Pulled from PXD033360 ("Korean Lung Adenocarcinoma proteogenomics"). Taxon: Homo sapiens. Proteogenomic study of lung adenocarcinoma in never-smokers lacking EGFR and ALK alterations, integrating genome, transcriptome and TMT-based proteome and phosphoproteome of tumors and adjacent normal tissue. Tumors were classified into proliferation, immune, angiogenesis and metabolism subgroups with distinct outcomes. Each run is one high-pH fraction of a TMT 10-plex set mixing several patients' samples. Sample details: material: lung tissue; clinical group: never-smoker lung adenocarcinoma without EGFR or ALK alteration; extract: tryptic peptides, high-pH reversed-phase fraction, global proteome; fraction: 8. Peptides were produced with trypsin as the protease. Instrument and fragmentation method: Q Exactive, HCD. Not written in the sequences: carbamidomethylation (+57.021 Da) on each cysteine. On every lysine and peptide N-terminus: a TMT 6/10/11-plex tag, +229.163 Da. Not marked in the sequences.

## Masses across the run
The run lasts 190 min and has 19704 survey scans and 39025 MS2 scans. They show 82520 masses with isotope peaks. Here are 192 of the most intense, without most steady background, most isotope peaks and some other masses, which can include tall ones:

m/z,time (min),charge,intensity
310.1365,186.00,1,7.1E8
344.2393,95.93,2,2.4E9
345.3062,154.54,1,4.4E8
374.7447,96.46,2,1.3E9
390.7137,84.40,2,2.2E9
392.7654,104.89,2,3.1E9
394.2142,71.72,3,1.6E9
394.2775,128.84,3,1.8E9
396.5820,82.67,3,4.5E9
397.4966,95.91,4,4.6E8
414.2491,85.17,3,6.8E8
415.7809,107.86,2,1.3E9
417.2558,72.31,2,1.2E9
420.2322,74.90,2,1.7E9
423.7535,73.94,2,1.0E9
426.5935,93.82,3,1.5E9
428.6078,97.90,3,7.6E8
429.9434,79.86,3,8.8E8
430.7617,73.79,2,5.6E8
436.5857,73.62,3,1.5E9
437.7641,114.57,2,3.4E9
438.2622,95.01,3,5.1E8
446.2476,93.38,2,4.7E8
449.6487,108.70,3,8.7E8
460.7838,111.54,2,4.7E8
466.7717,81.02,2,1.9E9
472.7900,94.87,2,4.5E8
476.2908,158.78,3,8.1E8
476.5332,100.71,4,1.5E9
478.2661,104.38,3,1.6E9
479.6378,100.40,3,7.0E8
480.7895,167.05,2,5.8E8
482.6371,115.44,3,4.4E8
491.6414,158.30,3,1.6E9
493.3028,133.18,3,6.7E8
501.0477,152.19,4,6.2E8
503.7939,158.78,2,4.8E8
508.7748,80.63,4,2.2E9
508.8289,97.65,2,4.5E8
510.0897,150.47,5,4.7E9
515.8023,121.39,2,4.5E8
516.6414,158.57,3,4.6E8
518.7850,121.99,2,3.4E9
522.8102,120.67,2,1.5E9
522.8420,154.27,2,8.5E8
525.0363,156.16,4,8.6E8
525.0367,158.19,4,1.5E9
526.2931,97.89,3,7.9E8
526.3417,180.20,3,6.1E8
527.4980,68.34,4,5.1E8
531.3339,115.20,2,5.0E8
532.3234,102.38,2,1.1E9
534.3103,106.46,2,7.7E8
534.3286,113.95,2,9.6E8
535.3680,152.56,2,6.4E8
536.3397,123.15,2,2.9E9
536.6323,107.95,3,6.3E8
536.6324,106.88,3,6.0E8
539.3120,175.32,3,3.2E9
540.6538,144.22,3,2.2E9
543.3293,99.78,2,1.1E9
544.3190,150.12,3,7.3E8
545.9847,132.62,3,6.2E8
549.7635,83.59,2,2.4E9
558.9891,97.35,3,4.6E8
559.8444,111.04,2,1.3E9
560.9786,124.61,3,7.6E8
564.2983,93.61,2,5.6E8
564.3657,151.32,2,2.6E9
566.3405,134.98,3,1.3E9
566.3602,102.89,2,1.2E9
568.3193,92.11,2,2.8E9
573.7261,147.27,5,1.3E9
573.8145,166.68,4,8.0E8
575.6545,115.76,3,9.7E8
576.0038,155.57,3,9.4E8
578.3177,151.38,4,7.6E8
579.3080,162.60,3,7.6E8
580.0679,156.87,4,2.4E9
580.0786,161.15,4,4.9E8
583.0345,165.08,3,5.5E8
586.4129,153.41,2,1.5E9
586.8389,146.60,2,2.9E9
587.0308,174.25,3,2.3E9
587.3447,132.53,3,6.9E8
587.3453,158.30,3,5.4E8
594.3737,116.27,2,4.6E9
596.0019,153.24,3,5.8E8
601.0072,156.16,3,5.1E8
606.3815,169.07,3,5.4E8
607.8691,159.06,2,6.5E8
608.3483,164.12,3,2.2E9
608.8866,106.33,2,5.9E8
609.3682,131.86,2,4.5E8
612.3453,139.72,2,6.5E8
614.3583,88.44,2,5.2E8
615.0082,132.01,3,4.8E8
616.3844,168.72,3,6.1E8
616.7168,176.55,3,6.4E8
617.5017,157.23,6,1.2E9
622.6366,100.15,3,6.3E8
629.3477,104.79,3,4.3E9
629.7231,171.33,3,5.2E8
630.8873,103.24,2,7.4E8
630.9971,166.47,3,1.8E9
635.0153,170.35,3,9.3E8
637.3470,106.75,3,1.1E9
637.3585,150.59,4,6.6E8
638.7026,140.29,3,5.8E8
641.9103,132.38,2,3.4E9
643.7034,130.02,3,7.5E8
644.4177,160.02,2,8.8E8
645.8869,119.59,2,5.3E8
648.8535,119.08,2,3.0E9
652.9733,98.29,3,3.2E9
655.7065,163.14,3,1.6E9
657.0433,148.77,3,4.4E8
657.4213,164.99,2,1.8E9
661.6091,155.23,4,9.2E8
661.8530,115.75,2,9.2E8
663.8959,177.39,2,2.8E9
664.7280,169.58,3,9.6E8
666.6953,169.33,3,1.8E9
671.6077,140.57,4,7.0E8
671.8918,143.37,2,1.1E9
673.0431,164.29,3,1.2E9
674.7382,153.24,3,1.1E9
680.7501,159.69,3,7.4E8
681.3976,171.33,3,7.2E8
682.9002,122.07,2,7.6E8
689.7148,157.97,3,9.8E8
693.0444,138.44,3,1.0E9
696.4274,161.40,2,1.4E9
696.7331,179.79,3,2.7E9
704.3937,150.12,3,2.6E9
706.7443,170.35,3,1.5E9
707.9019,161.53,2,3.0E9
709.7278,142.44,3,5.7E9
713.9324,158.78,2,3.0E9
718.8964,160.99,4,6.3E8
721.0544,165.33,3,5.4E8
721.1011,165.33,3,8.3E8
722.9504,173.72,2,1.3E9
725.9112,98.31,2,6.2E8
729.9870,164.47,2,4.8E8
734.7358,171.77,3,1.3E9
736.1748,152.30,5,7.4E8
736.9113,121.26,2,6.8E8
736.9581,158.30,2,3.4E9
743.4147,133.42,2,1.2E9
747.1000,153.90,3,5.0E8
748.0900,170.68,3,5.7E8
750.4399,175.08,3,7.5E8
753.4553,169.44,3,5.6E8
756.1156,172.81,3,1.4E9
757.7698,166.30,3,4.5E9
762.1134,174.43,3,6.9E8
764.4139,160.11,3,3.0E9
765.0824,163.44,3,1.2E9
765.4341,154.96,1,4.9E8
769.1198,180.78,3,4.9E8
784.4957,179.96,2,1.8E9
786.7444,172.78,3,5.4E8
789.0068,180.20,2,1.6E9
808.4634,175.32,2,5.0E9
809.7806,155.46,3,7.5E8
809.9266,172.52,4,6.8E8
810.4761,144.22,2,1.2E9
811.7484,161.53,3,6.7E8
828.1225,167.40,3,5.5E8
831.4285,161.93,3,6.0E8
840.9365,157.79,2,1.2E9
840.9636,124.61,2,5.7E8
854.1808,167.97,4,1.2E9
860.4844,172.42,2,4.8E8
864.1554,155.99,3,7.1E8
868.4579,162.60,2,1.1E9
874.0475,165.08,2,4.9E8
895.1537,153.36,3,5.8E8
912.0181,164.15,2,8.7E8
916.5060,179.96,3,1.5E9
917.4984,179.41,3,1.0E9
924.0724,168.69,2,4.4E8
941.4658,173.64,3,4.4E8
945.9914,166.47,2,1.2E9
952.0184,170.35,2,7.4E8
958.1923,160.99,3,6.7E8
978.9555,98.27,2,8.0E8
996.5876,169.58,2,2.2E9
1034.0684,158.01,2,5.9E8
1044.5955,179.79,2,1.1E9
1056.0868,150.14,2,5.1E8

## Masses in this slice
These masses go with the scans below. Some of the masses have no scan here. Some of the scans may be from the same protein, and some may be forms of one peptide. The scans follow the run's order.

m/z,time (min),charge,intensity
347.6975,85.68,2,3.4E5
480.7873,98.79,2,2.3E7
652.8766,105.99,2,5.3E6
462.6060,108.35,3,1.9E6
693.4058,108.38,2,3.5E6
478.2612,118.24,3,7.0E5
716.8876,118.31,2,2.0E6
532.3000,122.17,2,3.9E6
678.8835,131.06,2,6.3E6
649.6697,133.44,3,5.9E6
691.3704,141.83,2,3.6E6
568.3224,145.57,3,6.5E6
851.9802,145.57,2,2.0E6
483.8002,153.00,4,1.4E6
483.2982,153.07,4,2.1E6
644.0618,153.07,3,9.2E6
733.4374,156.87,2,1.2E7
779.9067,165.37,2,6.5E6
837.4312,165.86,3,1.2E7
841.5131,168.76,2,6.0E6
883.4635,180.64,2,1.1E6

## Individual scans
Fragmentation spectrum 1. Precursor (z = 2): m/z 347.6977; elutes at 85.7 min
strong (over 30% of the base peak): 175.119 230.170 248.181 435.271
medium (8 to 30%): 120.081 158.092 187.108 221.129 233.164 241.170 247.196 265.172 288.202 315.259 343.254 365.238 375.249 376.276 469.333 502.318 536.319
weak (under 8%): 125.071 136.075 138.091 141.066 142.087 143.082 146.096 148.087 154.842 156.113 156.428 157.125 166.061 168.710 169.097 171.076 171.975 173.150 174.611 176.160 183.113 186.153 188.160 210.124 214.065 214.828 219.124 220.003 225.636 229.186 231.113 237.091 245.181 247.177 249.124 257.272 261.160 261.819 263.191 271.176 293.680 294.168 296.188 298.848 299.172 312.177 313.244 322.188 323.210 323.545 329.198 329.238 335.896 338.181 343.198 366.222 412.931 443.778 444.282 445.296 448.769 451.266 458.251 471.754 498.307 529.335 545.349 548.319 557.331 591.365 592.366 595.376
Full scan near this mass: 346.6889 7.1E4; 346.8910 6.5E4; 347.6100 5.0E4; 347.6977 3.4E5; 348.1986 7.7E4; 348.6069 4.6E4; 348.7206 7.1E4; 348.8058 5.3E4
Labelled peaks: -
Match: no peptide assigned

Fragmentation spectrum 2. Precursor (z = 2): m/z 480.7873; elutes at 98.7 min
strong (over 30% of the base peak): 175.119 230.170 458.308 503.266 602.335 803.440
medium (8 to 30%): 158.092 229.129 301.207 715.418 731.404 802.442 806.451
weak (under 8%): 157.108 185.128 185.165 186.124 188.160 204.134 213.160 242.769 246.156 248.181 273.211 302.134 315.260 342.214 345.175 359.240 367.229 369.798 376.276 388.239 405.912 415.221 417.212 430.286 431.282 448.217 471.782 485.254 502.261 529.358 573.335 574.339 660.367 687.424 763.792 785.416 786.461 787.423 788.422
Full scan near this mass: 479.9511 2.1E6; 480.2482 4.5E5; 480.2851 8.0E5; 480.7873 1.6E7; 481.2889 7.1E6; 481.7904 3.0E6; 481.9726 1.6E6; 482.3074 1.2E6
Labelled peaks: 157.11 (y1-H2O) | 158.09 (y1-NH3) | 175.12 (y1) | 185.13 (int LA) | 185.17 (int VL-CO) | 213.16 (int VL) | 229.13 (y2-NH3) | 230.17 (intact tag) | 246.16 (y2) | 273.21 (a1) | 301.21 (b1) | 302.13 (int SDV) | 342.21 (y3-NH3) | 359.24 (y3) | 388.24 (b2) | 415.22 (int SDVL) | 458.31 (y4) | 471.78 (precursor-H2O^2+) | 485.25 (b3-H2O) | 503.27 (b3) | 573.34 (y5) | 574.34 (a4) | 602.34 (b4) | 660.37 (y6) | 687.42 (a5) | 715.42 (b5) | 786.46 (b6)
Match: ASDVLAR (firm, 99%)
Protein: Rho GTPase-activating protein 18 (ARHGAP18, Q8N392) (or a close relative)

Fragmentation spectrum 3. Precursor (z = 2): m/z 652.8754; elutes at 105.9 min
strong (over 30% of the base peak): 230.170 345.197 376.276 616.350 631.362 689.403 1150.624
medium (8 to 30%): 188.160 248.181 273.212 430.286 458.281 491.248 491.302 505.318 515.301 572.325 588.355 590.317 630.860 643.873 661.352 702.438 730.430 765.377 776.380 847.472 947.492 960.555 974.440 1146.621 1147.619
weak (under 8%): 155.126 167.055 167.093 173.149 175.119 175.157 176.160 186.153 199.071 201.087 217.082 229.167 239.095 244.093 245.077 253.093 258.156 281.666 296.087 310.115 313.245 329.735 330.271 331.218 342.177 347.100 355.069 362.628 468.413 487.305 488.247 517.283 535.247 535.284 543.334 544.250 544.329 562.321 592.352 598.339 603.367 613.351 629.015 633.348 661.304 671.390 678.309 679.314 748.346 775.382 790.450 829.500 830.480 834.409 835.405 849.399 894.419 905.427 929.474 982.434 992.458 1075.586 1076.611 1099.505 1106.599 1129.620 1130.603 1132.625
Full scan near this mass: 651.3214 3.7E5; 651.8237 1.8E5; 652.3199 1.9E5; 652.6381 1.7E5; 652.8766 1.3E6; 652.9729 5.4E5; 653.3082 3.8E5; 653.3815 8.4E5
Labelled peaks: 230.17 (intact tag) | 345.20 (b1) | 376.28 (y1) | 430.29 (a2) | 458.28 (b2) | 487.31 (a3) | 505.32 (y2) | 515.30 (b3) | 588.36 (a4) | 592.35 (y3) | 598.34 (b4-H2O) | 616.35 (b4) | 643.87 (precursor-H2O^2+) | 671.39 (y4-H2O) | 689.40 (y4) | 790.45 (y5) | 847.47 (y6) | 929.47 (b7) | 960.56 (y7)
Match: DLGTPSEK (firm, 99%)
Protein: Cyclin-dependent kinase 11B (CDK11B, P21127)

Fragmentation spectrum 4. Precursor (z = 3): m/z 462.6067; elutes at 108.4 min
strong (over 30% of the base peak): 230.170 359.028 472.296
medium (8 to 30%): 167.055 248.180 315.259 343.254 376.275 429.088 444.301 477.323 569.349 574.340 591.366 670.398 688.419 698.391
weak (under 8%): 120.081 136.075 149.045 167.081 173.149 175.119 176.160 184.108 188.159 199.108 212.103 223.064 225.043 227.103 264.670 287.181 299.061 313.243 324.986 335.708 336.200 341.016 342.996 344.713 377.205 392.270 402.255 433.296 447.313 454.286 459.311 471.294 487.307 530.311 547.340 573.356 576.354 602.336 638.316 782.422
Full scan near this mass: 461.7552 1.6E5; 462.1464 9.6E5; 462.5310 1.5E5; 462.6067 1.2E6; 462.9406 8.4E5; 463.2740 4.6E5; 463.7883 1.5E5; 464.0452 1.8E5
Labelled peaks: 184.11 (int PN-CO) | 199.11 (int EP-CO) | 212.10 (int PN) | 227.10 (int EP) | 230.17 (intact tag) | 287.18 (y3-H2O^2+) | 315.26 (a1) | 335.71 (y4-H2O^2+) | 336.20 (y4-NH3^2+) | 343.25 (b1) | 344.71 (y4^2+) | 376.28 (y1) | 444.30 (a2) | 454.29 (b2-H2O) | 459.31 (y2-H2O) | 472.30 (b2) | 477.32 (y2) | 569.35 (b3) | 573.36 (y3-H2O) | 574.34 (y3-NH3) | 591.37 (y3) | 670.40 (a4) | 688.42 (y4) | 698.39 (b4)
Match: LEPEPNTK (firm, 99%)
Protein: Syntaxin-18 (STX18, Q9P2W9)

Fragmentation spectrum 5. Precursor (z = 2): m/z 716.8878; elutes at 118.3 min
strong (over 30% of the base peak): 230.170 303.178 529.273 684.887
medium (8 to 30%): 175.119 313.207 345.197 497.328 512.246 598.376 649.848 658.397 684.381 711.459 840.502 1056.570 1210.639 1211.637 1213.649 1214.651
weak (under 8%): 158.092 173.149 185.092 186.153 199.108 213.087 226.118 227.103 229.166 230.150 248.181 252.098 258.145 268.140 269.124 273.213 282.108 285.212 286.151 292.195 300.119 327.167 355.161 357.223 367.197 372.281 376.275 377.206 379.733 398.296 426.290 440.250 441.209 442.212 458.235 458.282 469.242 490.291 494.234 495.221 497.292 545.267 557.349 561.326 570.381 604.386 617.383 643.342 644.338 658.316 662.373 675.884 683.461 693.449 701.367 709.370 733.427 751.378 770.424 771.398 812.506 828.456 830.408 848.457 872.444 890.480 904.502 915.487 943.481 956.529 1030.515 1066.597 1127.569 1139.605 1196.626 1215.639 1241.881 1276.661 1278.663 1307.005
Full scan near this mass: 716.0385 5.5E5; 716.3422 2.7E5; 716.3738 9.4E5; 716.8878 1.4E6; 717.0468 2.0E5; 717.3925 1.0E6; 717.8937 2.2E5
Labelled peaks: 158.09 (y1-NH3) | 175.12 (y1) | 230.17 (intact tag) | 286.15 (y2-NH3) | 303.18 (y2) | 355.16 (int PEQ) | 377.21 (b1) | 426.29 (b2-CH4SO) | 490.29 (b2) | 497.33 (b3-CH4SO) | 512.25 (y4-NH3) | 529.27 (y4) | 561.33 (b3) | 598.38 (b4-CH4SO) | 658.32 (y5) | 662.37 (b4) | 684.89 (precursor-CH4SO^2+) | 711.46 (b5-CH4SO) | 771.40 (y6) | 840.50 (b6-CH4SO) | 872.44 (y7) | 904.50 (b6) | 943.48 (y8) | 1056.57 (y9) | 1066.60 (b8-CH4SO)
Match: M[Oxidation]LATLEPEQR (firm, 99%)
Protein: Delta-1-pyrroline-5-carboxylate synthase (ALDH18A1, P54886)
Apparently also in the isolation window: DQLDEVEK [z=2] - 376.28 (y1) | 604.39 (y3) | 701.37 (b4) | 733.43 (y4) | 830.41 (b5) | 848.46 (y5)

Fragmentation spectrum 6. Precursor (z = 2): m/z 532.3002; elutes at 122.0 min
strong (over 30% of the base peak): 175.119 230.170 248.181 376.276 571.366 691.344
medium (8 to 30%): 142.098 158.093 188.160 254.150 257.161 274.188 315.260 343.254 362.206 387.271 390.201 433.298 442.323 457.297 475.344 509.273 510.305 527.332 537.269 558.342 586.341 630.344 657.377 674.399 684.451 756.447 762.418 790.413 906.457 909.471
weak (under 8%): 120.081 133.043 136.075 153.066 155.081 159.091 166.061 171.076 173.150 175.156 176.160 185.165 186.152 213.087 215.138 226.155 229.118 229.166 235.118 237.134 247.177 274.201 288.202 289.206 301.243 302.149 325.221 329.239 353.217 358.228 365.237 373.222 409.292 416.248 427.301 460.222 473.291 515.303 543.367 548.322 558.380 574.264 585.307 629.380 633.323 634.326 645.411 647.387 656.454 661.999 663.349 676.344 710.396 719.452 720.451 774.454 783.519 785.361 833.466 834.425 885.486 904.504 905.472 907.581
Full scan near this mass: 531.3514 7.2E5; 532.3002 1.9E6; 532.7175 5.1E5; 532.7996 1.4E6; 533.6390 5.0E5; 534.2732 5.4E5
Labelled peaks: 120.08 (imm. F) | 133.04 (imm. C(cam)) | 158.09 (y1-NH3) | 175.12 (y1) | 230.17 (intact tag) | 254.15 (int PGV) | 257.16 (y2-NH3) | 274.19 (y2) | 302.15 (int FPG) | 353.22 (int PGVV) | 362.21 (a1) | 390.20 (b1) | 509.27 (a2) | 510.31 (y5-NH3) | 527.33 (y5) | 537.27 (b2) | 634.33 (b3) | 657.38 (y6-NH3) | 663.35 (a4) | 674.40 (y6) | 691.34 (b4) | 762.42 (a5) | 790.41 (b5)
Match: CFPGVVR (firm, 98%)
Protein: 4'-phosphopantetheine phosphatase (PANK4, Q9NVE7)

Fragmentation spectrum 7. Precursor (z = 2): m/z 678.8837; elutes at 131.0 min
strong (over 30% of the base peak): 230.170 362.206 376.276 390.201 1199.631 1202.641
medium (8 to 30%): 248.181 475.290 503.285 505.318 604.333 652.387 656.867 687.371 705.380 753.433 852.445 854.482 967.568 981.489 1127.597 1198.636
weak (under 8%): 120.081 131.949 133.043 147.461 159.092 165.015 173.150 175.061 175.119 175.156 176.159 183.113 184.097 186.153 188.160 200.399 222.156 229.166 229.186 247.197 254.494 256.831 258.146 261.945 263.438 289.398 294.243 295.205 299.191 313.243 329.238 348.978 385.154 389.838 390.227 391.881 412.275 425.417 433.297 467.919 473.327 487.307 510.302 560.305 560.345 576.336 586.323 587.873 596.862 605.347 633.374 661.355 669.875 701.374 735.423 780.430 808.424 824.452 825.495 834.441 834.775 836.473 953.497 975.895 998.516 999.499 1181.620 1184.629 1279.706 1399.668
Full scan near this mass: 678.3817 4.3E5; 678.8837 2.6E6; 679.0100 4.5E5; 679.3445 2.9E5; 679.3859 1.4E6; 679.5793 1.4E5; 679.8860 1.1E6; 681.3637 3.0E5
Labelled peaks: 120.08 (imm. F) | 133.04 (imm. C(cam)) | 230.17 (intact tag) | 362.21 (a1) | 376.28 (y1) | 390.20 (b1) | 475.29 (a2) | 487.31 (y2-H2O) | 503.29 (b2) | 505.32 (y2) | 576.34 (a3) | 586.32 (b3-H2O) | 604.33 (b3) | 652.39 (y3) | 669.88 (precursor-H2O^2+) | 687.37 (b4-H2O) | 705.38 (b4) | 735.42 (y4-H2O) | 753.43 (y4) | 824.45 (a5) | 834.44 (b5-H2O) | 836.47 (y5-H2O) | 852.45 (b5) | 854.48 (y5) | 953.50 (a6) | 967.57 (y6) | 981.49 (b6)
Match: CITTFEK (firm, 99%)
Protein: Cleavage stimulation factor subunit 1 (CSTF1, Q05048)

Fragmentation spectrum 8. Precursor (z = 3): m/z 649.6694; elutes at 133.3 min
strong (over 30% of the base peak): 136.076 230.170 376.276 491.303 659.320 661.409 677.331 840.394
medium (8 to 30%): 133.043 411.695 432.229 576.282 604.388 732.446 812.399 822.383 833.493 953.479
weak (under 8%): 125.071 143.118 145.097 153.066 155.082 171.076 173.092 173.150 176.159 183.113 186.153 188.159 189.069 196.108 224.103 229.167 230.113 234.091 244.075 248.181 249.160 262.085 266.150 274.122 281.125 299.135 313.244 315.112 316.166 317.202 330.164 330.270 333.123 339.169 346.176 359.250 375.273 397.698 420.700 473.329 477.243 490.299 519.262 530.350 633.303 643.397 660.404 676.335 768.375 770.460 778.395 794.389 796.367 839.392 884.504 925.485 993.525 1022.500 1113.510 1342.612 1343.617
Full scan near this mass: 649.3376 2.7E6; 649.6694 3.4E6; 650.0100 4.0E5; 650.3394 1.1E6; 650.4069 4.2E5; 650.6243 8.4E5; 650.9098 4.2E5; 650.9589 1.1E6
Labelled peaks: 133.04 (imm. C(cam)) | 136.08 (imm. Y) | 145.10 (int TA-CO) | 155.08 (int TA-H2O) | 173.09 (int TA) | 230.11 (int TAG) | 230.17 (intact tag) | 234.09 (int CT-CO) | 244.08 (int CT-H2O) | 262.09 (int CT) | 274.12 (int IC) | 315.11 (int CTA-H2O) | 317.20 (b1) | 333.12 (int CTA) | 359.25 (y1-NH3) | 376.28 (y1) | 432.23 (b2) | 491.30 (y2) | 519.26 (b3) | 576.28 (b4) | 604.39 (y3) | 643.40 (y4-H2O) | 659.32 (b5-H2O) | 661.41 (y4) | 677.33 (b5) | 732.45 (y5) | 812.40 (a6) | 822.38 (b6-H2O) | 833.49 (y6) | 840.39 (b6) | 925.49 (a7) | 953.48 (b7) | 993.53 (y7) | 1113.51 (b8) | 1342.61 (b11) | 1343.62 (b11 M+1)
Match: SDSGTYICTAGIDK via the M+1 peak (firm, 99%)
Protein: Platelet endothelial cell adhesion molecule (PECAM1, P16284)

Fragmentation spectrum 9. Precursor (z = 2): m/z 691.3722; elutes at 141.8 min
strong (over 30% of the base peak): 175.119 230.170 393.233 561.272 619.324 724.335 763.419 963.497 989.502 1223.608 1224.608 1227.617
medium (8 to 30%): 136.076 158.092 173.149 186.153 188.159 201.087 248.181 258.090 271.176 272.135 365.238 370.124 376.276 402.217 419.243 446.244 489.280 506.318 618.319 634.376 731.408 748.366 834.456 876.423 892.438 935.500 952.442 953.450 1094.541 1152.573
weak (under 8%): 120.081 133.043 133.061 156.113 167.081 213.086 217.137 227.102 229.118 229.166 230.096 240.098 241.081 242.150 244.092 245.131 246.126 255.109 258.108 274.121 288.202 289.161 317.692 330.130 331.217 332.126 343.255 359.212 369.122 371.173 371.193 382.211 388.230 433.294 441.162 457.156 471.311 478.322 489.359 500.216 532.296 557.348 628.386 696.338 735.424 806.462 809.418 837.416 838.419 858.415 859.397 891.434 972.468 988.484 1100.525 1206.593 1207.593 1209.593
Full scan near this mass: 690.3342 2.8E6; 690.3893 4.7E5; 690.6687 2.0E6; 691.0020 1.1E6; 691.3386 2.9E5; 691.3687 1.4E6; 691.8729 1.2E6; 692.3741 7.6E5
Labelled peaks: 136.08 (imm. Y) | 158.09 (y1-NH3) | 175.12 (y1) | 201.09 (int EA) | 217.14 (int ML-CO) | 230.17 (intact tag) | 240.10 (int QE-H2O) | 242.15 (int IQ) | 245.13 (int ML) | 258.11 (int QE) | 271.18 (y2-NH3) | 288.20 (y2) | 330.13 (int EAE) | 332.13 (int AEM) | 365.24 (a1) | 371.19 (int IQE) | 393.23 (b1) | 402.22 (y3-NH3) | 419.24 (y3) | 478.32 (a2) | 506.32 (b2) | 619.32 (y5) | 634.38 (b3) | 735.42 (a4) | 748.37 (y6) | 763.42 (b4) | 806.46 (a5) | 834.46 (b5) | 858.42 (y7-H2O) | 859.40 (y7-NH3) | 876.42 (y7) | 935.50 (a6) | 963.50 (b6) | 989.50 (y8) | 1094.54 (b7)
Match: YIQEAEMLR (firm, 99%)
Protein: Cleavage stimulation factor subunit 1 (CSTF1, Q05048)
Apparently also in the isolation window: TDDYLDQPCLETVNR [z=3] - 289.16 (y2) | 388.23 (y3) | 446.24 (b2) | 489.28 (y4) | 561.27 (b3) | 618.32 (y5) | 724.34 (b4) | 731.41 (y6) | 837.42 (b5) | 891.43 (y7) | 952.44 (b6) | 988.48 (y8)

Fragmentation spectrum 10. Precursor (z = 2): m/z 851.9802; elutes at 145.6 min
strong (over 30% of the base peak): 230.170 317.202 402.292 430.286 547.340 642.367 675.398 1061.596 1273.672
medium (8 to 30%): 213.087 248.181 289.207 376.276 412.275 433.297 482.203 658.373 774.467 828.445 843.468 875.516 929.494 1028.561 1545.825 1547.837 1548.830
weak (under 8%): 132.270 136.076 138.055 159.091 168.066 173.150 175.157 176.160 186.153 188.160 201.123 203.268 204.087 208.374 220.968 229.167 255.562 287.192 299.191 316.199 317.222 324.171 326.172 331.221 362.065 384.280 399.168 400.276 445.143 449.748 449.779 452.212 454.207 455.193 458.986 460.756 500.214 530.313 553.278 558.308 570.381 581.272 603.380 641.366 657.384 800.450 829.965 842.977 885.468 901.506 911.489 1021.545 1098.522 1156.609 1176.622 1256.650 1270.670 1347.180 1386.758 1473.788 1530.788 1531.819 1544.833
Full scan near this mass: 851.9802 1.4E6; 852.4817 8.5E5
Labelled peaks: 159.09 (imm. W) | 201.12 (int TV) | 213.09 (int PD) | 230.17 (intact tag) | 289.21 (a1) | 317.20 (b1) | 326.17 (int LPD) | 376.28 (y1) | 399.17 (int PDW) | 402.29 (a2) | 412.28 (b2-H2O) | 430.29 (b2) | 433.30 (y2) | 500.21 (int PDWT) | 530.31 (y3-NH3) | 547.34 (y3) | 642.37 (b4) | 657.38 (y4-H2O) | 658.37 (y4-NH3) | 675.40 (y4) | 774.47 (y5) | 800.45 (a5) | 828.45 (b5) | 842.98 (precursor-H2O^2+) | 843.47 (precursor-NH3^2+) | 875.52 (y6) | 911.49 (b6-H2O) | 929.49 (b6) | 1028.56 (b7) | 1061.60 (y7) | 1156.61 (b8) | 1176.62 (y8) | 1256.65 (y9-NH3) | 1270.67 (b9) | 1273.67 (y9) | 1386.76 (y10)
Match: SLPDWTVQNGK (firm, 99%)
Protein: Platelet endothelial cell adhesion molecule (PECAM1, P16284)

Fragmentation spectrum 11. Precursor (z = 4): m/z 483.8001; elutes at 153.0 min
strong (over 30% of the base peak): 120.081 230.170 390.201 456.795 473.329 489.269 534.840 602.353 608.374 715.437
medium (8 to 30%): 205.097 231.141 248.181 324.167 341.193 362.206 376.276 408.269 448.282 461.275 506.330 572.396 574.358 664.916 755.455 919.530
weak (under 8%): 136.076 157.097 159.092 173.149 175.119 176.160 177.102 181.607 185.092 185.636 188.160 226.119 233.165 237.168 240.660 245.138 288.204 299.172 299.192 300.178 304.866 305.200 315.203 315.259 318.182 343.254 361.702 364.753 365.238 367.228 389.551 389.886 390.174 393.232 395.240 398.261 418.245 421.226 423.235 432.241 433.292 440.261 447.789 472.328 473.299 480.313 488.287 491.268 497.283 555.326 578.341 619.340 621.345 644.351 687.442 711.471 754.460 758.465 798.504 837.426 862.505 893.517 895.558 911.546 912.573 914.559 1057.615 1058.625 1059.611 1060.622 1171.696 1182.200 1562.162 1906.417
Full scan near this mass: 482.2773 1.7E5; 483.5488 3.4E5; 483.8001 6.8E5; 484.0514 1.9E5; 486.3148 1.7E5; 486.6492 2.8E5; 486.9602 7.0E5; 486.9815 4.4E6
Labelled peaks: 120.08 (imm. F) | 157.10 (int GV) | 177.10 (int FG-CO) | 185.09 (int PS) | 205.10 (int FG) | 230.17 (intact tag) | 237.17 (y2^2+) | 304.87 (y6^3+) | 305.20 (y6^3+ M+1) | 318.18 (int IFG) | 341.19 (int PSR) | 362.21 (a1) | 364.75 (y4^2+) | 376.28 (y1) | 390.20 (b1) | 408.27 (y5^2+) | 440.26 (int VPSR) | 447.79 (y6-H2O^2+) | 448.28 (y6-NH3^2+) | 456.80 (y6^2+) | 461.28 (a2) | 473.33 (y2) | 489.27 (b2) | 506.33 (y7^2+) | 534.84 (y8^2+) | 572.40 (y3) | 574.36 (a3) | 602.35 (b3) | 608.37 (y9^2+) | 664.92 (y10^2+) | 687.44 (a4) | 711.47 (y4-NH3) | 715.44 (b4) | 798.50 (y5-NH3) | 862.51 (b5) | 895.56 (y6-NH3) | 919.53 (b6)
Match: CVLIFGVPSRVPK via the M+2 peak (firm, 99%)
Protein: Delta-aminolevulinic acid dehydratase (ALAD, P13716)

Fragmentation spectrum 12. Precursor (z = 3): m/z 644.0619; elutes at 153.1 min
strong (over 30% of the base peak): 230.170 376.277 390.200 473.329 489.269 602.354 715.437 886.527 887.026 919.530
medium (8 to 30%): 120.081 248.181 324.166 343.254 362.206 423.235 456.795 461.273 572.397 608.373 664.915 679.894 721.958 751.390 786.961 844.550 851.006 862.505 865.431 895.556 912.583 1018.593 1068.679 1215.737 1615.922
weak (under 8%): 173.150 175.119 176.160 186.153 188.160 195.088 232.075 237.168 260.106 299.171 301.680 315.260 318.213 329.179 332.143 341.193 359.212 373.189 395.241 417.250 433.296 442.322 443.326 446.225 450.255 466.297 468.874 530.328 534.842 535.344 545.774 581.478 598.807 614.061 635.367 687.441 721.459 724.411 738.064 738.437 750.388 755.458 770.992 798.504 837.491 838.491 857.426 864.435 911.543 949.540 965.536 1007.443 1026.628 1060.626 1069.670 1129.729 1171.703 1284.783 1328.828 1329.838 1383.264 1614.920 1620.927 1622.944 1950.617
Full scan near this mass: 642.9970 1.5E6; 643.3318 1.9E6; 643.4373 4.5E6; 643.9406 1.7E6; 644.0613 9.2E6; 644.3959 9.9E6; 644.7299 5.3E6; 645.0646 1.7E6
Labelled peaks: 120.08 (imm. F) | 230.17 (intact tag) | 237.17 (y2^2+) | 341.19 (int PSR) | 362.21 (a1) | 376.28 (y1) | 390.20 (b1) | 417.25 (int IFGV) | 456.80 (y6^2+) | 461.27 (a2) | 473.33 (y2) | 489.27 (b2) | 534.84 (y8^2+) | 572.40 (y3) | 602.35 (b3) | 608.37 (y9^2+) | 664.92 (y10^2+) | 679.89 (b10^2+) | 687.44 (a4) | 715.44 (b4) | 721.46 (y11^2+) | 770.99 (y12^2+) | 798.50 (y5-NH3) | 862.51 (b5) | 895.56 (y6-NH3) | 912.58 (y6) | 919.53 (b6) | 1018.59 (b7) | 1068.68 (y8) | 1215.74 (y9) | 1328.83 (y10) | 1329.84 (y10 M+1)
Match: CVLIFGVPSRVPK (firm, 99%)
Protein: Delta-aminolevulinic acid dehydratase (ALAD, P13716)

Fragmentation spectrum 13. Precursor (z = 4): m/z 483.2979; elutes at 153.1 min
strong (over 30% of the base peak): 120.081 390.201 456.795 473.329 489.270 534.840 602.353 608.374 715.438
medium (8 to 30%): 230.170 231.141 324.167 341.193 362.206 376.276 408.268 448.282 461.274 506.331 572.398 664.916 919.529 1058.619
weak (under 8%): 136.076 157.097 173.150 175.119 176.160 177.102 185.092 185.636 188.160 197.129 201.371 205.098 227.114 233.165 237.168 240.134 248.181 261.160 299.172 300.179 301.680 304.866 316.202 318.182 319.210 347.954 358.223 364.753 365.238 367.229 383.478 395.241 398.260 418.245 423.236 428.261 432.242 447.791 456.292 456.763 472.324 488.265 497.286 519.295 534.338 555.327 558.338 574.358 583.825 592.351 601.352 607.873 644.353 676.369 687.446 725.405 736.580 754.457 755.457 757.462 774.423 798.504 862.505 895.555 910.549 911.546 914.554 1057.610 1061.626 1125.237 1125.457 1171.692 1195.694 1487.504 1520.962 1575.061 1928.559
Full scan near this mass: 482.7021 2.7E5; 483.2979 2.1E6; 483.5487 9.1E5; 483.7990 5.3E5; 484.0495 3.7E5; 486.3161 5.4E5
The same neutral mass as scan 12, at another charge and at about the same time. Shared peaks include that scan's y1, y2, y2^2+, y3, y6^2+, y8^2+, y9^2+ and y10^2+.
Labelled peaks: 120.08 (imm. F) | 157.10 (int GV) | 177.10 (int FG-CO) | 185.09 (int PS) | 197.13 (int VP) | 205.10 (int FG) | 230.17 (intact tag) | 233.17 (int IF-CO) | 237.17 (y2^2+) | 261.16 (int IF) | 304.87 (y6^3+) | 318.18 (int IFG) | 341.19 (int PSR) | 362.21 (a1) | 364.75 (y4^2+) | 376.28 (y1) | 390.20 (b1) | 408.27 (y5^2+) | 447.79 (y6-H2O^2+) | 448.28 (y6-NH3^2+) | 456.80 (y6^2+) | 461.27 (a2) | 473.33 (y2) | 489.27 (b2) | 506.33 (y7^2+) | 534.84 (y8^2+) | 572.40 (y3) | 574.36 (a3) | 602.35 (b3) | 608.37 (y9^2+) | 664.92 (y10^2+) | 687.45 (a4) | 715.44 (b4) | 798.50 (y5-NH3) | 862.51 (b5) | 895.56 (y6-NH3) | 919.53 (b6)
Match: CVLIFGVPSRVPK (firm, 99%)
Protein: Delta-aminolevulinic acid dehydratase (ALAD, P13716)

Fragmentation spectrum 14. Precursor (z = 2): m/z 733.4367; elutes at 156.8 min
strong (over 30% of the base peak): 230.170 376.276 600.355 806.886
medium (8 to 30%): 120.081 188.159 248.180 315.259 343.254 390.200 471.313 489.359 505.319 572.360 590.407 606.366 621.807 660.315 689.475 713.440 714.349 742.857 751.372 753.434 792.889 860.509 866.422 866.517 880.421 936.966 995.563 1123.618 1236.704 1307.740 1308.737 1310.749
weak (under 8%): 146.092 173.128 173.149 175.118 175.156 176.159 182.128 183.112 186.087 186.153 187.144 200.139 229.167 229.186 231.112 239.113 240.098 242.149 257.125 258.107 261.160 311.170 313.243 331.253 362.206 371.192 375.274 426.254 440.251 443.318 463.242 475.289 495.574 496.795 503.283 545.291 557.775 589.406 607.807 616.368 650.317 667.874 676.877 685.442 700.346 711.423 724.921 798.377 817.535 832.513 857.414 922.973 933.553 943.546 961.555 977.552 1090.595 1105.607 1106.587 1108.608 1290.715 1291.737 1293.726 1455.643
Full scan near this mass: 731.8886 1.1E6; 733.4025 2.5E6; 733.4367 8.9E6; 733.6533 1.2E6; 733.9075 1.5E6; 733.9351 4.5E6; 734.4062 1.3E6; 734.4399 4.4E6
Labelled peaks: 120.08 (imm. F) | 230.17 (intact tag) | 315.26 (a1) | 343.25 (b1) | 362.21 (int IFT) | 371.19 (int QEI) | 376.28 (y1) | 390.20 (int EIF) | 443.32 (a2) | 471.31 (b2) | 505.32 (y2) | 572.36 (a3) | 600.36 (b3) | 606.37 (y3) | 685.44 (a4) | 713.44 (b4) | 724.92 (precursor-NH3^2+) | 753.43 (y4) | 832.51 (a5) | 860.51 (b5) | 866.52 (y5) | 943.55 (b6-H2O) | 961.56 (b6) | 977.55 (y6-H2O) | 995.56 (y6) | 1090.60 (b7) | 1105.61 (y7-H2O) | 1106.59 (y7-NH3) | 1123.62 (y7)
Match: LQEIFTEK (firm, 99%)
Protein: Syntaxin-18 (STX18, Q9P2W9)

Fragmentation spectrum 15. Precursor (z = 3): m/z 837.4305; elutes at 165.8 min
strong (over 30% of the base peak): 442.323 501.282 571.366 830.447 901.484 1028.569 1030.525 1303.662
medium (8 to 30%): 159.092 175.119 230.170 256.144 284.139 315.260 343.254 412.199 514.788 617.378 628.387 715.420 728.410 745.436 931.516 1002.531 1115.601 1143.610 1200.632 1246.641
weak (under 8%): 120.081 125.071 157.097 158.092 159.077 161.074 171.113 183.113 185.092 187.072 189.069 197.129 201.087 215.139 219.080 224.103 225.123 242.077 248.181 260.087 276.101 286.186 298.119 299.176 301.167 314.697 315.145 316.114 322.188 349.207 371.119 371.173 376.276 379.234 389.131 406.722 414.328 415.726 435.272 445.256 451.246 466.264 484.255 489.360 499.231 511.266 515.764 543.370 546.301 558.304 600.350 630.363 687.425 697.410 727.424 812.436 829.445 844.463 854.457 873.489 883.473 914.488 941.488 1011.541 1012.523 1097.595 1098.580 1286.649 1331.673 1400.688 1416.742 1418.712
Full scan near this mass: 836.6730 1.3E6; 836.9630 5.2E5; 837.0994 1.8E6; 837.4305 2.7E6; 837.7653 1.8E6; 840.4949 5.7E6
Labelled peaks: 120.08 (imm. F) | 157.10 (int SP-CO) | 158.09 (y1-NH3) | 159.08 (int EG-CO) | 159.09 (imm. W) | 161.07 (int GM-CO) | 171.11 (int IG) | 175.12 (y1) | 185.09 (int SP) | 187.07 (int EG) | 189.07 (int GM) | 201.09 (int AE) | 219.08 (int MS) | 230.17 (intact tag) | 242.08 (int GSD-H2O) | 256.14 (int PW-CO) | 260.09 (int GSD) | 276.10 (int GMS) | 284.14 (int PW) | 315.15 (int WQ) | 315.26 (a1) | 316.11 (int DAE) | 322.19 (y2) | 343.25 (b1) | 371.17 (int SPW) | 389.13 (int EGSD) | 412.20 (int PWQ) | 414.33 (a2) | 435.27 (y3) | 442.32 (b2) | 499.23 (int SPWQ) | 511.27 (int PWQV) | 543.37 (a3) | 571.37 (b3) | 617.38 (y5-CH4SO) | 628.39 (b4) | 687.43 (a5) | 697.41 (b5-H2O) | 715.42 (b5) | 745.44 (y6-CH4SO) | 812.44 (b6-H2O) | 830.45 (b6) | 873.49 (a7) | 883.47 (b7-H2O) | 901.48 (b7) | 931.52 (y7-CH4SO) | 1002.53 (a8) | 1012.52 (b8-H2O) | 1028.57 (y8-CH4SO) | 1030.53 (b8) | 1115.60 (y9-CH4SO) | 1143.61 (b9) | 1200.63 (b10) | 1246.64 (y10-CH4SO) | 1303.66 (y11-CH4SO) | 1331.67 (b11) | 1400.69 (b12-H2O) | 1416.74 (y12-CH4SO) | 1418.71 (b12)
Match: IVEGSDAEIGMSPWQVM[Oxidation]LFR (good, 85%); or other (speculative, 15%)
Protein: Prothrombin (F2, P00734)

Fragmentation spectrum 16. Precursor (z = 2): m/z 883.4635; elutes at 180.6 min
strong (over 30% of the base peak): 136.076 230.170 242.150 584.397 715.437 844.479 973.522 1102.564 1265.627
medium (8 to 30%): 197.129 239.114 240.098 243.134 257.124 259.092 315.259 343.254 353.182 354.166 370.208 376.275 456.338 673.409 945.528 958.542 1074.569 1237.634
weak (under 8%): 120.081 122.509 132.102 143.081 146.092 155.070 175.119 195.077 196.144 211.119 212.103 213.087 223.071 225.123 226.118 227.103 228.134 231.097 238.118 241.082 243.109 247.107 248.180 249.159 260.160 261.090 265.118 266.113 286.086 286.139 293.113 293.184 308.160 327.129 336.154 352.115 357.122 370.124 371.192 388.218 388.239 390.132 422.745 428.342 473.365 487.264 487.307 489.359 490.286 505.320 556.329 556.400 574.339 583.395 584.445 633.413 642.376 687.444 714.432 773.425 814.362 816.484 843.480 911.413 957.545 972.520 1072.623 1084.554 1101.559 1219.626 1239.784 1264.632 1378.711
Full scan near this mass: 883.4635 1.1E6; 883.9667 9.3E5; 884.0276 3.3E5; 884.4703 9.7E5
Labelled peaks: -
Match: not identified

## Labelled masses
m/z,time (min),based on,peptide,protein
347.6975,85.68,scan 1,unknown,-
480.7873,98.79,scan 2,ASDVLAR,ARHGAP18 (or a close relative)
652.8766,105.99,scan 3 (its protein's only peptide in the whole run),DLGTPSEK,CDK11B (rests on one peptide)
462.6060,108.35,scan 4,LEPEPNTK,STX18
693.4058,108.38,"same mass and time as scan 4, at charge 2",LEPEPNTK,STX18
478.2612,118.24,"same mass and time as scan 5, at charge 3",M[Oxidation]LATLEPEQR,ALDH18A1
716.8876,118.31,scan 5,M[Oxidation]LATLEPEQR,ALDH18A1
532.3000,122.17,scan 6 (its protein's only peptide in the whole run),CFPGVVR,PANK4 (rests on one peptide)
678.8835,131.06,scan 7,CITTFEK,CSTF1
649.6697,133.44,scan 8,SDSGTYICTAGIDK via the M+1 peak,PECAM1
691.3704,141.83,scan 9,YIQEAEMLR,CSTF1
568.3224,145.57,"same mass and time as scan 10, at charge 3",SLPDWTVQNGK,PECAM1
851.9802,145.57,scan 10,SLPDWTVQNGK,PECAM1
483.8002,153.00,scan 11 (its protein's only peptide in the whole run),CVLIFGVPSRVPK via the M+2 peak,ALAD (rests on one peptide)
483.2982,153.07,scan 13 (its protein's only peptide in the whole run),CVLIFGVPSRVPK,ALAD (rests on one peptide)
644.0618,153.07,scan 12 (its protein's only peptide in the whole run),CVLIFGVPSRVPK,ALAD (rests on one peptide)
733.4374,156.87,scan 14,LQEIFTEK,STX18
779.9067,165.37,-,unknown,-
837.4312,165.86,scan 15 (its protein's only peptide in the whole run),IVEGSDAEIGMSPWQVM[Oxidation]LFR,F2 (rests on one peptide)
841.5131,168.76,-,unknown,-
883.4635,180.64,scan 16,unknown,-

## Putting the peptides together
- Scans 4 and 14: 2 peptides of Syntaxin-18 (STX18, Q9P2W9). These scans cover residues 169-176 and 266-273 of its 335 residues.
- Scans 7 and 9: 2 peptides of Cleavage stimulation factor subunit 1 (CSTF1, Q05048). These scans cover residues 213-221 and 296-302 of its 431 residues.
- Scans 8 and 10: 2 peptides of Platelet endothelial cell adhesion molecule (PECAM1, P16284). These scans cover residues 41-51 and 379-392 of its 738 residues.